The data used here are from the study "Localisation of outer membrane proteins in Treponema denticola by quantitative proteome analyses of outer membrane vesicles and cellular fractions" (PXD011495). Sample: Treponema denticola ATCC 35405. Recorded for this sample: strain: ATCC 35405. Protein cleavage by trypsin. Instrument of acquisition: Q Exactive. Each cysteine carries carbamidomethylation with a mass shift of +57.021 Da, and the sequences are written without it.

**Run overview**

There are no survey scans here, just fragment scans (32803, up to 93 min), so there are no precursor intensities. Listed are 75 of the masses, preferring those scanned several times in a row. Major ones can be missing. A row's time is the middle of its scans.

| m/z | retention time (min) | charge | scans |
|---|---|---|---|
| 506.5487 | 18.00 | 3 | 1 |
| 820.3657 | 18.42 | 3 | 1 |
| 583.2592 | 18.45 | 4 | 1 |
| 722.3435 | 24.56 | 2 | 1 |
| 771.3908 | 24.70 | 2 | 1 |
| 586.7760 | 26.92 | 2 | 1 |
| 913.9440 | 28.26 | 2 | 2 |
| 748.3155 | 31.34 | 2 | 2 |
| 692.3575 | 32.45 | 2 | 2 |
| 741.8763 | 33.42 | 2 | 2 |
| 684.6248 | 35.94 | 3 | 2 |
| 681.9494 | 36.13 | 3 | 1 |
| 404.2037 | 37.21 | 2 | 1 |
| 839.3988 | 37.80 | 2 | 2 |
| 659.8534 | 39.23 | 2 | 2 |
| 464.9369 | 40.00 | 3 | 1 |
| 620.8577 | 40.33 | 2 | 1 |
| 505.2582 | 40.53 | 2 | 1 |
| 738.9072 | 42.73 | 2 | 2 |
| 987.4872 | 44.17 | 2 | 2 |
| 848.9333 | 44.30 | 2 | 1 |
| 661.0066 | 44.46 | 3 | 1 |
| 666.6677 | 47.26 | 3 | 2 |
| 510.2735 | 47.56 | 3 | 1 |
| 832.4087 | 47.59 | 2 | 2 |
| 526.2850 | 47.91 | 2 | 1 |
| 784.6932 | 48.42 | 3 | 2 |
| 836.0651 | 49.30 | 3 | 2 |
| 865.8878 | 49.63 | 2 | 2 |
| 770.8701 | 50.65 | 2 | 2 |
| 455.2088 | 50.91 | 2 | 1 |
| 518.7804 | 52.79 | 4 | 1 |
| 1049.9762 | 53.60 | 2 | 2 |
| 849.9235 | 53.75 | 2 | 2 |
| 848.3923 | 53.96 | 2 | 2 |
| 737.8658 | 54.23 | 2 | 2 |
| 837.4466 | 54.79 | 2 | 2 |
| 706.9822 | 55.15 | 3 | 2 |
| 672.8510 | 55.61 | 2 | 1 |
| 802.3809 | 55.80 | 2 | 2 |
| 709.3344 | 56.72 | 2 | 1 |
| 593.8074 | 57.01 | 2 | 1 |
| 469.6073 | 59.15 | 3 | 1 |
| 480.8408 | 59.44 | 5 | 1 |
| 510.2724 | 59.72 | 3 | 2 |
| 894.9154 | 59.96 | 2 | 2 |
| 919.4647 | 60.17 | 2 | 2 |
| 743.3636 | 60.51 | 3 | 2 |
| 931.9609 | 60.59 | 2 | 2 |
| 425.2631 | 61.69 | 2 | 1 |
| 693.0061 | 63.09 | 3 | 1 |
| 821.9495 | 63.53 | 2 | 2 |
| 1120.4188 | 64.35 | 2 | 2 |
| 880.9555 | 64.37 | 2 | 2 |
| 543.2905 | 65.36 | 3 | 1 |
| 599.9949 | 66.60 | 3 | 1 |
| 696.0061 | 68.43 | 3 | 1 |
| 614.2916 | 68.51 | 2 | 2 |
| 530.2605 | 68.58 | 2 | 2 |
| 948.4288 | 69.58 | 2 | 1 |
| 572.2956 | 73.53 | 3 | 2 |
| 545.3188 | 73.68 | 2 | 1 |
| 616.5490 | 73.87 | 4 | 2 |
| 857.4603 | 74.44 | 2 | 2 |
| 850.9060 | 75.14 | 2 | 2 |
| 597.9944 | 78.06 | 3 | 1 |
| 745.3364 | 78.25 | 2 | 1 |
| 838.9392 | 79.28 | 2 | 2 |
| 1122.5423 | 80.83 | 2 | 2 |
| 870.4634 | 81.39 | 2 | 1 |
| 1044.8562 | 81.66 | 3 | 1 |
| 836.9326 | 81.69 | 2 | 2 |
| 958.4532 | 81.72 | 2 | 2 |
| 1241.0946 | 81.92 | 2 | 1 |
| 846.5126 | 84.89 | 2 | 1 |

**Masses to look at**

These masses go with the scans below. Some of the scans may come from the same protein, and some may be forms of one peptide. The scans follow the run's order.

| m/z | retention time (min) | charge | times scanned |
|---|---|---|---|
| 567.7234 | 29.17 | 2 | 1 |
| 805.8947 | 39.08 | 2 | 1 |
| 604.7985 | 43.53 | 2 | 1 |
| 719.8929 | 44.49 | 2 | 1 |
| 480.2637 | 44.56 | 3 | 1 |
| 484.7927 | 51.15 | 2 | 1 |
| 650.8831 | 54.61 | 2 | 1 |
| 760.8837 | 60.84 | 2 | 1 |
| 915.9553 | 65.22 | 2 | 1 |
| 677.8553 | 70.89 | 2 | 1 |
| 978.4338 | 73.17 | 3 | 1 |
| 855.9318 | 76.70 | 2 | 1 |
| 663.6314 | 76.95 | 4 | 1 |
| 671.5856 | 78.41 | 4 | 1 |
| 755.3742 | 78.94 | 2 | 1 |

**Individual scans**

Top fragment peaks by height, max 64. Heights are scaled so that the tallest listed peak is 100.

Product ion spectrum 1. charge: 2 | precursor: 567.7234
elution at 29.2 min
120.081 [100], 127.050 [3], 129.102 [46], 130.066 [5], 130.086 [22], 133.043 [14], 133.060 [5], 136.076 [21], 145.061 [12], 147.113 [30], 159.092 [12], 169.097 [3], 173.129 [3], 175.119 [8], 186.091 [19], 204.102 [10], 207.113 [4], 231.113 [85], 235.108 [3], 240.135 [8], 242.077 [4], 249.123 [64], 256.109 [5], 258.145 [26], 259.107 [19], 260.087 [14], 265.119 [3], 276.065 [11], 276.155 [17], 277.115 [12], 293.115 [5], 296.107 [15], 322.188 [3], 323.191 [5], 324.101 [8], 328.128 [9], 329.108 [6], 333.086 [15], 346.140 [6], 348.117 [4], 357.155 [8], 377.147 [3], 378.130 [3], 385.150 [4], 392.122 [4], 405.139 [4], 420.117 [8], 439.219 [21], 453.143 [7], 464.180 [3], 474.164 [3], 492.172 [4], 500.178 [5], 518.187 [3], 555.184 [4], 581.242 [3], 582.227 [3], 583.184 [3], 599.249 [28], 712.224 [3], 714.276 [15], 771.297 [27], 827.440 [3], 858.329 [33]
What each peak is: 120.08 immonium F, 127.05 int(SG-H2O), 129.10 y1-H2O, 130.09 y1-NH3, 133.04 immonium C(cam), 136.08 immonium Y, 145.06 int(SG), 147.11 y1, 207.11 int(FS-CO), 235.11 int(FS), 242.08 int(SGD-H2O), 249.12 a2, 258.15 y2-H2O, 259.11 b2-H2O, 260.09 int(SGD), 265.12 int(YE-CO), 276.07 int(DC), 276.16 y2, 277.12 b2, 293.12 int(YE), 296.11 int(CY-CO), 324.10 int(CY), 333.09 int(GDC), 346.14 b3-H2O, 377.15 y6-H2O++, 420.12 int(SGDC), 439.22 y3, 453.14 int(CYE), 518.19 b5-H2O, 581.24 y4-H2O, 582.23 y4-NH3, 599.25 y4, 714.28 y5, 771.30 y6, 858.33 y7
Peptide: EFSGDCYEK (0.99)
From: Glutamyl-tRNA(Gln) amidotransferase subunit A (gatA, Q73Q68)

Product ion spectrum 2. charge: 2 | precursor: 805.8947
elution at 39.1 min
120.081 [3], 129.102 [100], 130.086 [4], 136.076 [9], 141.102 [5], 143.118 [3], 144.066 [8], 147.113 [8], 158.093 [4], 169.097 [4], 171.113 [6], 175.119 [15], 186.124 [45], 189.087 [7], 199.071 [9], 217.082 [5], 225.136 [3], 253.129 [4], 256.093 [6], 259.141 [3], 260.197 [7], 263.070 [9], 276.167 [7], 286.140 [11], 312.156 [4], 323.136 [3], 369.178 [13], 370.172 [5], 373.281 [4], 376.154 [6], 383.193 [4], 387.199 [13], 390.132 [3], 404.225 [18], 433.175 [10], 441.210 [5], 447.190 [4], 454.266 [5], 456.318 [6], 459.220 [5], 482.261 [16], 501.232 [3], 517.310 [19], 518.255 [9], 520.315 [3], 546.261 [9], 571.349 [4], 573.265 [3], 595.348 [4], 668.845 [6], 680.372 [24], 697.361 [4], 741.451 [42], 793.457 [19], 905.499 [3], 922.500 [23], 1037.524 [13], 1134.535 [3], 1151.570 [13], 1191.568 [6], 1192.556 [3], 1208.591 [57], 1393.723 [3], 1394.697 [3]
What each peak is: 136.08 immonium Y, 158.09 y1-NH3, 175.12 y1, 186.12 int(GK), 189.09 a2, 199.07 b2-H2O, 217.08 b2, 256.09 b3-H2O, 259.14 y2-NH3, 276.17 y2, 387.20 y3-NH3, 404.23 y3, 441.21 b5-H2O, 459.22 b5, 517.31 y4, 573.27 b6, 668.85 y11++, 680.37 y5, 697.36 y12++, 793.46 y6, 922.50 y7, 1037.52 y8, 1134.54 y9-NH3, 1151.57 y9, 1191.57 y10-NH3, 1208.59 y10
Peptide: DTGKGNDELYIQTR selected as M+1 (0.99)
From: Glutamyl-tRNA(Gln) amidotransferase subunit A (gatA, Q73Q68)

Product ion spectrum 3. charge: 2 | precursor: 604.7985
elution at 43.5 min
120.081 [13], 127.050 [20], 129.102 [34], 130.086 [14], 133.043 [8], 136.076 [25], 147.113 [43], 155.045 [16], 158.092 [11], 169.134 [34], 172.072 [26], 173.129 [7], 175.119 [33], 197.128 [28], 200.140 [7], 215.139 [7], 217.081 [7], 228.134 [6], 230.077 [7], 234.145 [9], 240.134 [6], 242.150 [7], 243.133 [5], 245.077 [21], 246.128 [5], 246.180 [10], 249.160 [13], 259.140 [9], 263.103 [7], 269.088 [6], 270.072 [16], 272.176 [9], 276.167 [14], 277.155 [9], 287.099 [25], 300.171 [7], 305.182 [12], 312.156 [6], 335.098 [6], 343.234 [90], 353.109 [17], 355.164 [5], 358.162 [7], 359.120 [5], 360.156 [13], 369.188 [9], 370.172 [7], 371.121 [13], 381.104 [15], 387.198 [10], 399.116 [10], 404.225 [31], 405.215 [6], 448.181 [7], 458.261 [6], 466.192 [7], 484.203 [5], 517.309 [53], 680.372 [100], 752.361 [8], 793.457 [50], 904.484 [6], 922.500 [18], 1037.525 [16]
What each peak is: 136.08 immonium Y, 155.05 b2-NH3, 158.09 y1-NH3, 172.07 b2, 175.12 y1, 215.14 int(EL-CO), 217.08 int(DE-CO), 230.08 int(ND), 242.15 int(IQ), 243.13 int(EL), 245.08 int(DE), 249.16 int(LY-CO), 259.14 y2-NH3, 269.09 b3-H2O, 270.07 b3-NH3, 276.17 y2, 277.16 int(LY), 287.10 b3, 358.16 int(DEL), 359.12 int(NDE), 387.20 y3-NH3, 399.12 b4-NH3, 404.23 y3, 405.22 int(YIQ), 517.31 y4, 680.37 y5, 793.46 y6, 904.48 y7-H2O, 922.50 y7, 1037.53 y8
Peptide: GNDELYIQTR (0.99)
From: Glutamyl-tRNA(Gln) amidotransferase subunit A (gatA, Q73Q68)

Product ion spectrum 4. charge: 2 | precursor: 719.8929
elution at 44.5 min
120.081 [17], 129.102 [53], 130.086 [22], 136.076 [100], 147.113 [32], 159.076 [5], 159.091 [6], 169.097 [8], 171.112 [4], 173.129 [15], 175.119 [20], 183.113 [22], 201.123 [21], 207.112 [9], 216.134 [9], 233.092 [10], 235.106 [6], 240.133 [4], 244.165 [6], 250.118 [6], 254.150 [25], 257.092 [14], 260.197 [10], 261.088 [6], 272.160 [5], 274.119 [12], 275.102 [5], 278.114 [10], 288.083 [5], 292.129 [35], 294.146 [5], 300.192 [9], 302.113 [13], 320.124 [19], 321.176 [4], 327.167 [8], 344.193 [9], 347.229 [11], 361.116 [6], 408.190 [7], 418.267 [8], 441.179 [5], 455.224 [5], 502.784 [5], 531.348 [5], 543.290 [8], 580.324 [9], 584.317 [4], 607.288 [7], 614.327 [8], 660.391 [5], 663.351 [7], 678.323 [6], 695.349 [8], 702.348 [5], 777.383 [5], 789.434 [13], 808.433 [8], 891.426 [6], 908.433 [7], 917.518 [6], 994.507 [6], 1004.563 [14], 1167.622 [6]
What each peak is: 129.10 y1-H2O, 130.09 y1-NH3, 136.08 immonium Y, 147.11 y1, 159.08 int(SA), 173.13 a2, 183.11 b2-H2O, 201.12 b2, 207.11 int(AY-CO), 216.13 int(SK), 235.11 int(AY), 244.17 a3, 254.15 b3-H2O, 260.20 y2, 272.16 b3, 347.23 y3, 418.27 y4, 502.78 y9++, 531.35 y5, 584.32 y10++, 660.39 y6, 663.35 y12++, 789.43 y7, 908.43 b8, 1004.56 y9, 1167.62 y10
Peptide: LSAYSKEEIASLK (0.99)
From: Glutamyl-tRNA(Gln) amidotransferase subunit A (gatA, Q73Q68)

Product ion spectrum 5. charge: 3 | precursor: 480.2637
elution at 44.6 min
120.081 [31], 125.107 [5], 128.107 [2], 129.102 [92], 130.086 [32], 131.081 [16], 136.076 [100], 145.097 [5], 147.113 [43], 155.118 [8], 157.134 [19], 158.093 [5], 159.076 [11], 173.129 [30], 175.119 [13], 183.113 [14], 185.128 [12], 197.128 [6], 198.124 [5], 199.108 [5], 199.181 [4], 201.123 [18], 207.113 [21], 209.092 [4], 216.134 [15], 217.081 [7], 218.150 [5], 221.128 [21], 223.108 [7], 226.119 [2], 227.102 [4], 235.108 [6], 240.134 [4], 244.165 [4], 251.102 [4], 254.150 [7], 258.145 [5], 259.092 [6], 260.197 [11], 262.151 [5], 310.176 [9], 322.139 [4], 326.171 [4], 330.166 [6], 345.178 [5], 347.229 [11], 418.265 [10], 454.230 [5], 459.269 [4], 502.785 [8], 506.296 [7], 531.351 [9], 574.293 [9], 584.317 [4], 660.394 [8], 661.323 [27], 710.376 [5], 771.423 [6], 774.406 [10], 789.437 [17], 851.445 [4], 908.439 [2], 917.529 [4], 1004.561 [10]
The same neutral mass as scan 4, at another charge and at about the same time. Recurring here: that scan's y3, y4, y5, y6, y7, y9, y9++ and y10++.
What each peak is: 129.10 y1-H2O, 130.09 y1-NH3, 131.08 int(SA-CO), 136.08 immonium Y, 147.11 y1, 157.13 int(IA-CO), 159.08 int(SA), 173.13 a2, 183.11 b2-H2O, 185.13 int(IA), 198.12 int(SK-H2O), 201.12 b2, 207.11 int(AY-CO), 216.13 int(SK), 223.11 int(YS-CO), 235.11 int(AY), 240.13 int(KE-H2O), 244.17 a3, 251.10 int(YS), 254.15 b3-H2O, 258.15 int(KE), 259.09 int(EE), 260.20 y2, 322.14 int(SAY), 345.18 int(SKE), 347.23 y3, 418.27 y4, 459.27 y8++, 502.79 y9++, 531.35 y5, 584.32 y10++, 660.39 y6, 771.42 y7-H2O, 789.44 y7, 908.44 b8, 917.53 y8, 1004.56 y9
Peptide: LSAYSKEEIASLK (0.99)
From: Glutamyl-tRNA(Gln) amidotransferase subunit A (gatA, Q73Q68)

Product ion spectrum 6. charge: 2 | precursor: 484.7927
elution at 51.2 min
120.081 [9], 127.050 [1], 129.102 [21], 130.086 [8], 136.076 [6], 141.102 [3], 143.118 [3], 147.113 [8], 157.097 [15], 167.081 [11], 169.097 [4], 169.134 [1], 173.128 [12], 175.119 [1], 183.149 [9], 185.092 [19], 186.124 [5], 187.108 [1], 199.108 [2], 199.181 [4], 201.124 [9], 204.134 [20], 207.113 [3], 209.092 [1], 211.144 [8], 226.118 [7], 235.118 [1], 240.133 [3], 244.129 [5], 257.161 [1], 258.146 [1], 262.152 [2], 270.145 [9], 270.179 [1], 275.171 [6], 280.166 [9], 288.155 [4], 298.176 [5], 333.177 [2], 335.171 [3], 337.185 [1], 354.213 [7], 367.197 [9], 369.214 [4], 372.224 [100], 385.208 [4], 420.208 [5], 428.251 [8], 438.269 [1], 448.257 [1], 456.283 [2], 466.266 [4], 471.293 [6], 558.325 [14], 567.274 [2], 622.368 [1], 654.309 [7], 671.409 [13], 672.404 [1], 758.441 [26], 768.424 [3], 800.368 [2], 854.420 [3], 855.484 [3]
What each peak is: 129.10 y1-H2O, 130.09 y1-NH3, 141.10 int(PA-CO), 147.11 y1, 157.10 int(PS-CO), 167.08 int(PS-H2O), 169.10 int(PA), 173.13 int(SL-CO), 183.15 a2, 185.09 int(PS), 186.12 y2-H2O, 187.11 y2-NH3, 201.12 int(SL), 204.13 y2, 211.14 b2, 226.12 int(PAG), 257.16 y3-H2O, 258.15 y3-NH3, 270.15 int(SLS-H2O), 270.18 a3, 275.17 y3, 280.17 b3-H2O, 288.16 int(SLS), 298.18 b3, 354.21 y4-H2O, 372.22 y4, 385.21 int(PSLS), 428.25 y9++, 471.29 y5, 558.33 y6, 671.41 y7, 758.44 y8
Peptide: IPSLSVPAGK (0.99)
From: Glutamyl-tRNA(Gln) amidotransferase subunit A (gatA, Q73Q68)

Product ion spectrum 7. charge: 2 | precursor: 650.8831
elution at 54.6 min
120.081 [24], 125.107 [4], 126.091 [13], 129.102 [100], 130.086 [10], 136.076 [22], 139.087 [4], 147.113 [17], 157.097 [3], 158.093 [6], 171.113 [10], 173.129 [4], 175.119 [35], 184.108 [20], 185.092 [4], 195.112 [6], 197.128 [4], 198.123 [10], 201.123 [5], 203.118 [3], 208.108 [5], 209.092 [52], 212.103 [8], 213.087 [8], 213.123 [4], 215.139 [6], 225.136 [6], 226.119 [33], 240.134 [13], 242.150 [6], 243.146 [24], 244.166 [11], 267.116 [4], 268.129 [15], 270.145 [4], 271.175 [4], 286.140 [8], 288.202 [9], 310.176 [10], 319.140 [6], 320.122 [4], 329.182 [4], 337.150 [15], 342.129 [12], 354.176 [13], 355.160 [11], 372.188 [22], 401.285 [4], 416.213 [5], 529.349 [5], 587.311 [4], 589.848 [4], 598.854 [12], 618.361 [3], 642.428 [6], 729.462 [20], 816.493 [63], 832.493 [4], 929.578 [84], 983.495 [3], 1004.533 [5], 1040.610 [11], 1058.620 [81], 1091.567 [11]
What each peak is: 158.09 y1-NH3, 173.13 int(LS-CO), 175.12 y1, 201.12 int(LS), 225.14 b2-H2O, 226.12 b2-NH3, 242.15 int(LQ), 243.15 b2, 271.18 y2-NH3, 288.20 y2, 329.18 int(SLQ), 354.18 b3-H2O, 355.16 b3-NH3, 372.19 b3, 401.29 y3, 416.21 int(SSLQ), 529.35 y4, 642.43 y5, 729.46 y6, 816.49 y7, 929.58 y8, 1040.61 y9-H2O, 1058.62 y9
Peptide: NKELSSLQILR (0.99)
From: Glutamyl-tRNA(Gln) amidotransferase subunit A (gatA, Q73Q68)
Apparently also in the isolation window: IPSGDTILTAGTR/2 at m/z 651.36, with 618.36 y6, 832.49 y8, 1004.53 y10, 1091.57 y11

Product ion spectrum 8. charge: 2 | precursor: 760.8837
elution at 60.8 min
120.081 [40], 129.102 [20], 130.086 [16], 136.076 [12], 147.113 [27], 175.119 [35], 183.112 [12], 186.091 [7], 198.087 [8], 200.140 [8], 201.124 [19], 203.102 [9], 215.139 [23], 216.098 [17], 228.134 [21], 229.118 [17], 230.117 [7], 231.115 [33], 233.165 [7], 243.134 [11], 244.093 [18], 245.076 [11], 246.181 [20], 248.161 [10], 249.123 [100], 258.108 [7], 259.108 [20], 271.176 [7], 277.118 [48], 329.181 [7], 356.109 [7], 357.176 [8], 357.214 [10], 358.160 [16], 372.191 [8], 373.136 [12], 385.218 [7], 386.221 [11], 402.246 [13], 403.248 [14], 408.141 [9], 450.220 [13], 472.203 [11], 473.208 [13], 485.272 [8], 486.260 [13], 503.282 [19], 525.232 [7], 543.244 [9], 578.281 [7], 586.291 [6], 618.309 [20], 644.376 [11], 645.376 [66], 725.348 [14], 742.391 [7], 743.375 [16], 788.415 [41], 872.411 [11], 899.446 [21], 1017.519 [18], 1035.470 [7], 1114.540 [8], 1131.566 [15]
What each peak is: 120.08 immonium F, 129.10 y1-H2O, 130.09 y1-NH3, 147.11 y1, 198.09 int(NT-H2O), 200.14 int(LN-CO), 201.12 int(LD-CO), 216.10 int(NT), 228.13 int(LN), 229.12 int(LD), 244.09 int(DQ), 246.18 y2, 249.12 a2, 258.11 int(QE), 259.11 b2-H2O, 277.12 b2, 329.18 int(LNT), 357.18 int(LDQ), 357.21 y3-H2O, 372.19 b3-H2O, 373.14 int(DQE), 472.20 int(DQEV), 485.27 y4-H2O, 486.26 y4-NH3, 503.28 y4, 618.31 y5, 788.42 y7, 899.45 y8-NH3, 1017.52 y9, 1114.54 y10-NH3, 1131.57 y10
Peptide: EFLNTQGLDQEVK (0.99)
From: Glutamyl-tRNA(Gln) amidotransferase subunit A (gatA, Q73Q68)
Apparently also in the isolation window: IEDEYFFQSDTK/2 at m/z 761.34, with 243.13 b2, 248.16 y2, 358.16 b3, 450.22 y4, 578.28 y5, 725.35 y6, 872.41 y7

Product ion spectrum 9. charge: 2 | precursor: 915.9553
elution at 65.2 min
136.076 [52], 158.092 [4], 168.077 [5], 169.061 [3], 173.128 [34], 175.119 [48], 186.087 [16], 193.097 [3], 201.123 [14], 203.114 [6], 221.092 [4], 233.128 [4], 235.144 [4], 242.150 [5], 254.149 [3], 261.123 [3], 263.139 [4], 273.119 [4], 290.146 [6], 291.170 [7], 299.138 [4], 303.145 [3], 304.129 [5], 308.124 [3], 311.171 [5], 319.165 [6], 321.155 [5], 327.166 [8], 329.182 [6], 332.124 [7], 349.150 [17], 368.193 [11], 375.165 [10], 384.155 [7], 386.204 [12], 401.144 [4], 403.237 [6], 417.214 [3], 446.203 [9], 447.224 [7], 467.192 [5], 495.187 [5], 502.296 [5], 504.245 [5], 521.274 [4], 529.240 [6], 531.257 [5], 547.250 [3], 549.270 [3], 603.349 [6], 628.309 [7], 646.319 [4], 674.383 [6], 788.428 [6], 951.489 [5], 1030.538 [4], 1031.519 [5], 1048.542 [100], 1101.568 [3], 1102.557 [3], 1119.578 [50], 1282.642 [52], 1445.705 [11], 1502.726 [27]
What each peak is: 136.08 immonium Y, 158.09 y1-NH3, 173.13 a2, 175.12 y1, 186.09 int(QG), 193.10 int(GY-CO), 201.12 b2, 221.09 int(GY), 233.13 int(PY-CO), 242.15 int(LQ), 261.12 int(PY), 273.12 y2-NH3, 290.15 y2, 311.17 b3-H2O, 329.18 b3, 349.15 int(QGY), 368.19 b4-H2O, 375.17 int(PYN), 384.16 int(GYY), 386.20 b4, 446.20 int(APYN), 502.30 y4, 521.27 a5, 531.26 b5-H2O, 547.25 int(PYNAT), 549.27 b5, 603.35 y5, 646.32 int(PYNATV), 674.38 y6, 788.43 y7, 951.49 y8, 1030.54 y9-H2O, 1031.52 y9-NH3, 1048.54 y9, 1101.57 y10-H2O, 1102.56 y10-NH3, 1119.58 y10, 1282.64 y11, 1445.71 y12, 1502.73 y13
Peptide: SLQGYYAPYNATVIDR (0.99)
From: Glutamyl-tRNA(Gln) amidotransferase subunit A (gatA, Q73Q68)

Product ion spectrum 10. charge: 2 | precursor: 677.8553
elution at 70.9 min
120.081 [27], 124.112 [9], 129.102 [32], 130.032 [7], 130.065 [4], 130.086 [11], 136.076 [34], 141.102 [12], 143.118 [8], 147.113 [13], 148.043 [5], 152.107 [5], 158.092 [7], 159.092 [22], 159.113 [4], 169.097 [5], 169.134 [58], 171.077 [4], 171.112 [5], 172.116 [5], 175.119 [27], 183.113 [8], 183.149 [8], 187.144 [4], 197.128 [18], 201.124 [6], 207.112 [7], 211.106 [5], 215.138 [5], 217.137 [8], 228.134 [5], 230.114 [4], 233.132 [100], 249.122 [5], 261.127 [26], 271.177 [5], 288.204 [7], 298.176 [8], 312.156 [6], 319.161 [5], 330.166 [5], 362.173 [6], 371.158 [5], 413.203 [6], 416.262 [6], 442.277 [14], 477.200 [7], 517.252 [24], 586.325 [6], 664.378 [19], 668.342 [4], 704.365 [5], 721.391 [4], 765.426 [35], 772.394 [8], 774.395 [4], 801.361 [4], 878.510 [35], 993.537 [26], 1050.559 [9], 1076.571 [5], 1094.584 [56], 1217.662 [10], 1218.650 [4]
What each peak is: 120.08 immonium F, 158.09 y1-NH3, 175.12 y1, 187.14 int(IT-CO), 197.13 b2-CH4SO, 215.14 int(IT), 230.11 int(TQ), 233.13 a2, 249.12 int(TF), 261.13 b2, 271.18 y2-NH3, 288.20 y2, 298.18 b3-CH4SO, 312.16 int(ITD-H2O), 330.17 int(ITD), 362.17 b3, 413.20 b4-CH4SO, 416.26 y3, 477.20 b4, 664.38 y5, 765.43 y6, 878.51 y7, 993.54 y8, 1076.57 y9-H2O, 1094.58 y9
Peptide: M(ox)ITDLTFTQLR (0.99)
From: Glutamyl-tRNA(Gln) amidotransferase subunit A (gatA, Q73Q68)

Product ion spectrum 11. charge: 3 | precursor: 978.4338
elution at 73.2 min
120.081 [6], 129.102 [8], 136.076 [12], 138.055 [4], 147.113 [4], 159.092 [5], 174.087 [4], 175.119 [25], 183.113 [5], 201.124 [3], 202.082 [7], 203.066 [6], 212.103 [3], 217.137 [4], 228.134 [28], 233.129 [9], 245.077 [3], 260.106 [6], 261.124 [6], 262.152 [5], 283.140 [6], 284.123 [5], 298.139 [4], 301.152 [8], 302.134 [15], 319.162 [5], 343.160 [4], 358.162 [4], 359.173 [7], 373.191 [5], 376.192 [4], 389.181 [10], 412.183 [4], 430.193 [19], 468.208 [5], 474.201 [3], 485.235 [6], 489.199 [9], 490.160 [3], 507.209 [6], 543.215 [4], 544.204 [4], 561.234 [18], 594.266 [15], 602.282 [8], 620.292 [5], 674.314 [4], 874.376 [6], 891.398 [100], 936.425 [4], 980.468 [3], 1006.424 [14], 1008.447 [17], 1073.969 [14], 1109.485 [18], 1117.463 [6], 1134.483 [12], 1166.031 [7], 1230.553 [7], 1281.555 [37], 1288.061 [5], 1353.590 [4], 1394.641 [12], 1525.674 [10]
What each peak is: 120.08 immonium F, 136.08 immonium Y, 175.12 y1, 228.13 b2, 260.11 int(AMG), 358.16 int(DEL), 359.17 b3, 373.19 int(LAMG), 474.20 b4, 489.20 int(MDEL), 490.16 int(NMDE), 936.43 y16++, 1008.45 y18++, 1073.97 y19++, 1109.49 y20++, 1166.03 y21++, 1230.55 y22++, 1288.06 y23++, 1353.59 y24++
Peptide: INMDELAMGSSTEFSCYGPSRNPVDR (0.90)
From: Glutamyl-tRNA(Gln) amidotransferase subunit A (gatA, Q73Q68)

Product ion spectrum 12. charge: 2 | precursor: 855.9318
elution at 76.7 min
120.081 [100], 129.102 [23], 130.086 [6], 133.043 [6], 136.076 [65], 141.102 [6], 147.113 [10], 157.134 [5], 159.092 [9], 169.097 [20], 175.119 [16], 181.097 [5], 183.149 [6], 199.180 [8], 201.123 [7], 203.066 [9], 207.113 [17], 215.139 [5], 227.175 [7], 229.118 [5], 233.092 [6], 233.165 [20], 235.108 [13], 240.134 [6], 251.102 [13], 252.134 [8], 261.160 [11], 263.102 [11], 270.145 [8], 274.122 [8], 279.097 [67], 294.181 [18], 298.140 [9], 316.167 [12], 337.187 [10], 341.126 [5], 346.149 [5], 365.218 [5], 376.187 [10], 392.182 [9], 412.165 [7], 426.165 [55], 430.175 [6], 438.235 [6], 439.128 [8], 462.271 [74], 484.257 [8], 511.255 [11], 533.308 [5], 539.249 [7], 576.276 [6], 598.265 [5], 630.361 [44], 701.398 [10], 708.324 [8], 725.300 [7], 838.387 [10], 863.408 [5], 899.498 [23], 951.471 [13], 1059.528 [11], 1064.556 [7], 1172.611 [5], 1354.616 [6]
What each peak is: 120.08 immonium F, 129.10 y1-H2O, 130.09 y1-NH3, 133.04 immonium C(cam), 136.08 immonium Y, 141.10 int(AP-CO), 147.11 y1, 169.10 int(AP), 199.18 int(II-CO), 227.18 int(II), 233.17 int(FI-CO), 235.11 int(DF-CO), 240.13 int(APA), 251.10 a2, 252.13 int(PTA-H2O), 261.16 int(FI), 263.10 int(DF), 270.15 int(PTA), 274.12 int(IC), 279.10 b2, 294.18 y2, 316.17 int(PAF), 337.19 int(APAP), 365.22 y3, 376.19 int(DFI), 426.17 b3, 430.18 int(CPTA), 438.24 int(PTAPA), 462.27 y4, 484.26 int(IICP), 511.26 a4, 533.31 y5, 539.25 b4, 630.36 y6, 701.40 y7, 899.50 y9, 1059.53 y10, 1172.61 y11
Peptide: YDFIICPTAPAPAFK (0.99)
From: Glutamyl-tRNA(Gln) amidotransferase subunit A (gatA, Q73Q68)

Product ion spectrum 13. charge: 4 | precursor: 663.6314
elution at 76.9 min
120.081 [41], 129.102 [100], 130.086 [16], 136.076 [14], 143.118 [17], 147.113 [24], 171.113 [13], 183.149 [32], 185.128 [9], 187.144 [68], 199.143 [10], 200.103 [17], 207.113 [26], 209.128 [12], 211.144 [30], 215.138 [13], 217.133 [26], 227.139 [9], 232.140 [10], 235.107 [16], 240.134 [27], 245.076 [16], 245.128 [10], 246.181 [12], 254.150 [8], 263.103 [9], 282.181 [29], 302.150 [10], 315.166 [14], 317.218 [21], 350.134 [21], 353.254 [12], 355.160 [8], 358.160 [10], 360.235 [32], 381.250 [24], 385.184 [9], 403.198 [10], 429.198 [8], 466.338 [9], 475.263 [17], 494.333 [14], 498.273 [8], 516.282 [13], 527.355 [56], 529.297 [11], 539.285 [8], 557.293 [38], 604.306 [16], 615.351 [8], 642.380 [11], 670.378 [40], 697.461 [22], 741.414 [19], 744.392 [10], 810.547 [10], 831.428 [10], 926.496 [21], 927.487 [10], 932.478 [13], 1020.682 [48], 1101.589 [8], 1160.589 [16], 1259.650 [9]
What each peak is: 120.08 immonium F, 129.10 y1-H2O, 130.09 y1-NH3, 147.11 y1, 246.18 y2, 282.18 int(PIA), 315.17 b3, 317.22 y3, 350.13 int(SFD), 358.16 int(DEL), 381.25 int(PLLG), 429.20 int(ADEL), 494.33 int(PLLGL), 527.36 y5, 529.30 a5, 539.29 b5-H2O, 557.29 b5, 642.38 a6, 670.38 b6, 697.46 y7, 741.41 b7, 810.55 y8, 926.50 b9, 1020.68 y10
Peptide: KADELIAQGVSFDEKPLLGLPIAVK (0.99)
From: Glutamyl-tRNA(Gln) amidotransferase subunit A (gatA, Q73Q68)

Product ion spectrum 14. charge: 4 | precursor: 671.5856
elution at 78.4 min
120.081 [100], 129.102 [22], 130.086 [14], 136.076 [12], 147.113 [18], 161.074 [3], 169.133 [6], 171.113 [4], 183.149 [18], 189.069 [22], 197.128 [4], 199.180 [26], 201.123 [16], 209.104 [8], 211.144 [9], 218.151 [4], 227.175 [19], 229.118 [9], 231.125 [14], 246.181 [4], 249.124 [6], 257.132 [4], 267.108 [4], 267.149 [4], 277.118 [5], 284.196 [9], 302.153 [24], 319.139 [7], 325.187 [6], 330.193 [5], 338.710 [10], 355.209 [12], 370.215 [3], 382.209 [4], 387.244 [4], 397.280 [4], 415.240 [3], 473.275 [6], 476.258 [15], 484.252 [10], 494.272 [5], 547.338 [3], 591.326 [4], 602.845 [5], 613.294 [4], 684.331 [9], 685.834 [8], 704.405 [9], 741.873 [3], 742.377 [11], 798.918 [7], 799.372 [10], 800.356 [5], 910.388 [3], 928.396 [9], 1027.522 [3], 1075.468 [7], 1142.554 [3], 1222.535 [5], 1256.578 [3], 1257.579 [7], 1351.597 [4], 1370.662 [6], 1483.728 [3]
What each peak is: 120.08 immonium F, 129.10 y1-H2O, 130.09 y1-NH3, 147.11 y1, 183.15 int(PL-CO), 201.12 a2, 209.10 int(HA), 211.14 int(PL), 218.15 y2, 229.12 b2, 249.12 int(EF-CO), 267.11 int(EH), 277.12 int(EF), 319.14 int(NGF), 325.19 int(PLN), 355.21 y3, 382.21 int(PLNG), 476.26 b4-H2O, 484.25 y4, 494.27 b4, 591.33 b5, 613.29 y5, 684.33 y6, 704.41 b6, 910.39 y8-H2O, 928.40 y8, 1075.47 y9, 1222.54 y10
Peptide: DLKHPLPLNGFVEFFEDAEEHAK selected as M+1 (0.90); else DLKHPLPLN(deam)GFVEFFEDAEEHAK (0.05)
The 1 Da shift has two readings: isotope or deamidation.
From: Glutamyl-tRNA(Gln) amidotransferase subunit A (gatA, Q73Q68)

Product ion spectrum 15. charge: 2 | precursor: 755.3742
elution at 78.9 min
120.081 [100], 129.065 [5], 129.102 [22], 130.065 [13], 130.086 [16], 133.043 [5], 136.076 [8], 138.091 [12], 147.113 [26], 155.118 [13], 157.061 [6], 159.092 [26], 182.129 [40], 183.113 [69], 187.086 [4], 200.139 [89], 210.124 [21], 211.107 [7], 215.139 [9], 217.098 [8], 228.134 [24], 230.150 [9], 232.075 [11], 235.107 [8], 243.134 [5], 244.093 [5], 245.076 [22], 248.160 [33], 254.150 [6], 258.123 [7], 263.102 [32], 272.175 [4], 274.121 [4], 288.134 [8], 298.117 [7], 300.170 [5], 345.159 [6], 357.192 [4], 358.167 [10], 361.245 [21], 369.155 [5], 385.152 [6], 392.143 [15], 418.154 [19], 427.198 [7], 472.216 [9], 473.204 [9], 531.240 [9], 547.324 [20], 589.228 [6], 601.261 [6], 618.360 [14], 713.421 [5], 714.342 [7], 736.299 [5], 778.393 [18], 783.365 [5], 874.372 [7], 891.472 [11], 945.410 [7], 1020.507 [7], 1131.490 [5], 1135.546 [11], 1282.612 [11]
What each peak is: 120.08 immonium F, 129.10 y1-H2O, 130.09 y1-NH3, 133.04 immonium C(cam), 147.11 y1, 159.09 immonium W, 200.14 a2, 210.12 b2-H2O, 211.11 b2-NH3, 215.14 int(LT), 228.13 b2, 230.15 y2-H2O, 232.08 int(CA), 235.11 int(FD-CO), 243.13 int(EL), 245.08 int(DE), 248.16 y2, 258.12 int(AW), 263.10 int(FD), 272.18 int(WL-CO), 274.12 int(LC), 300.17 int(WL), 345.16 int(LCA), 357.19 b3-H2O, 361.25 y3, 392.14 int(FDE), 418.15 int(CAW), 472.22 b4-H2O, 473.20 b4-NH3, 531.24 int(LCAW), 547.32 y4, 601.26 b5-H2O, 618.36 y5, 714.34 b6-H2O, 778.39 y6, 874.37 b7-H2O, 891.47 y7, 945.41 b8-H2O, 1020.51 y8, 1131.49 b9-H2O, 1135.55 y9, 1282.61 y10
Peptide: QVFDELCAWLTK (0.99)
From: Glutamyl-tRNA(Gln) amidotransferase subunit A (gatA, Q73Q68)

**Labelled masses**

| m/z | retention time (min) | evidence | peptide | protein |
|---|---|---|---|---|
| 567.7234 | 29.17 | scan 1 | EFSGDCYEK | gatA |
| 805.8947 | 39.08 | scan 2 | DTGKGNDELYIQTR selected as M+1 | gatA |
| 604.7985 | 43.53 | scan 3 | GNDELYIQTR | gatA |
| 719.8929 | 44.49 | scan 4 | LSAYSKEEIASLK | gatA |
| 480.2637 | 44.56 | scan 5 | LSAYSKEEIASLK | gatA |
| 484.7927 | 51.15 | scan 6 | IPSLSVPAGK | gatA |
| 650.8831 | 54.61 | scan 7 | NKELSSLQILR | gatA |
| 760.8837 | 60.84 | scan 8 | EFLNTQGLDQEVK | gatA |
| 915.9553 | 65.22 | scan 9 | SLQGYYAPYNATVIDR | gatA |
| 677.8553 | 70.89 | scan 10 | M(ox)ITDLTFTQLR | gatA |
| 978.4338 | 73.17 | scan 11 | INMDELAMGSSTEFSCYGPSRNPVDR | gatA |
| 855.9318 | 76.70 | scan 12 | YDFIICPTAPAPAFK | gatA |
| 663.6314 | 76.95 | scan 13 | KADELIAQGVSFDEKPLLGLPIAVK | gatA |
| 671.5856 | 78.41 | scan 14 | DLKHPLPLNGFVEFFEDAEEHAK selected as M+1 | gatA |
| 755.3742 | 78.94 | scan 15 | QVFDELCAWLTK | gatA |

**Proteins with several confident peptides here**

- Scans 1, 2, 3, 4, 5, 6, 7, 8, 9, 10, 11, 12, 13, 14 and 15: 14 peptides of Glutamyl-tRNA(Gln) amidotransferase subunit A (gatA, Q73Q68). These scans cover residues 1-11, 16-26, 35-82, 98-113, 125-150, 254-266, 272-296, 341-354, 376-384, 403-417 and 443-452 of its 485 residues.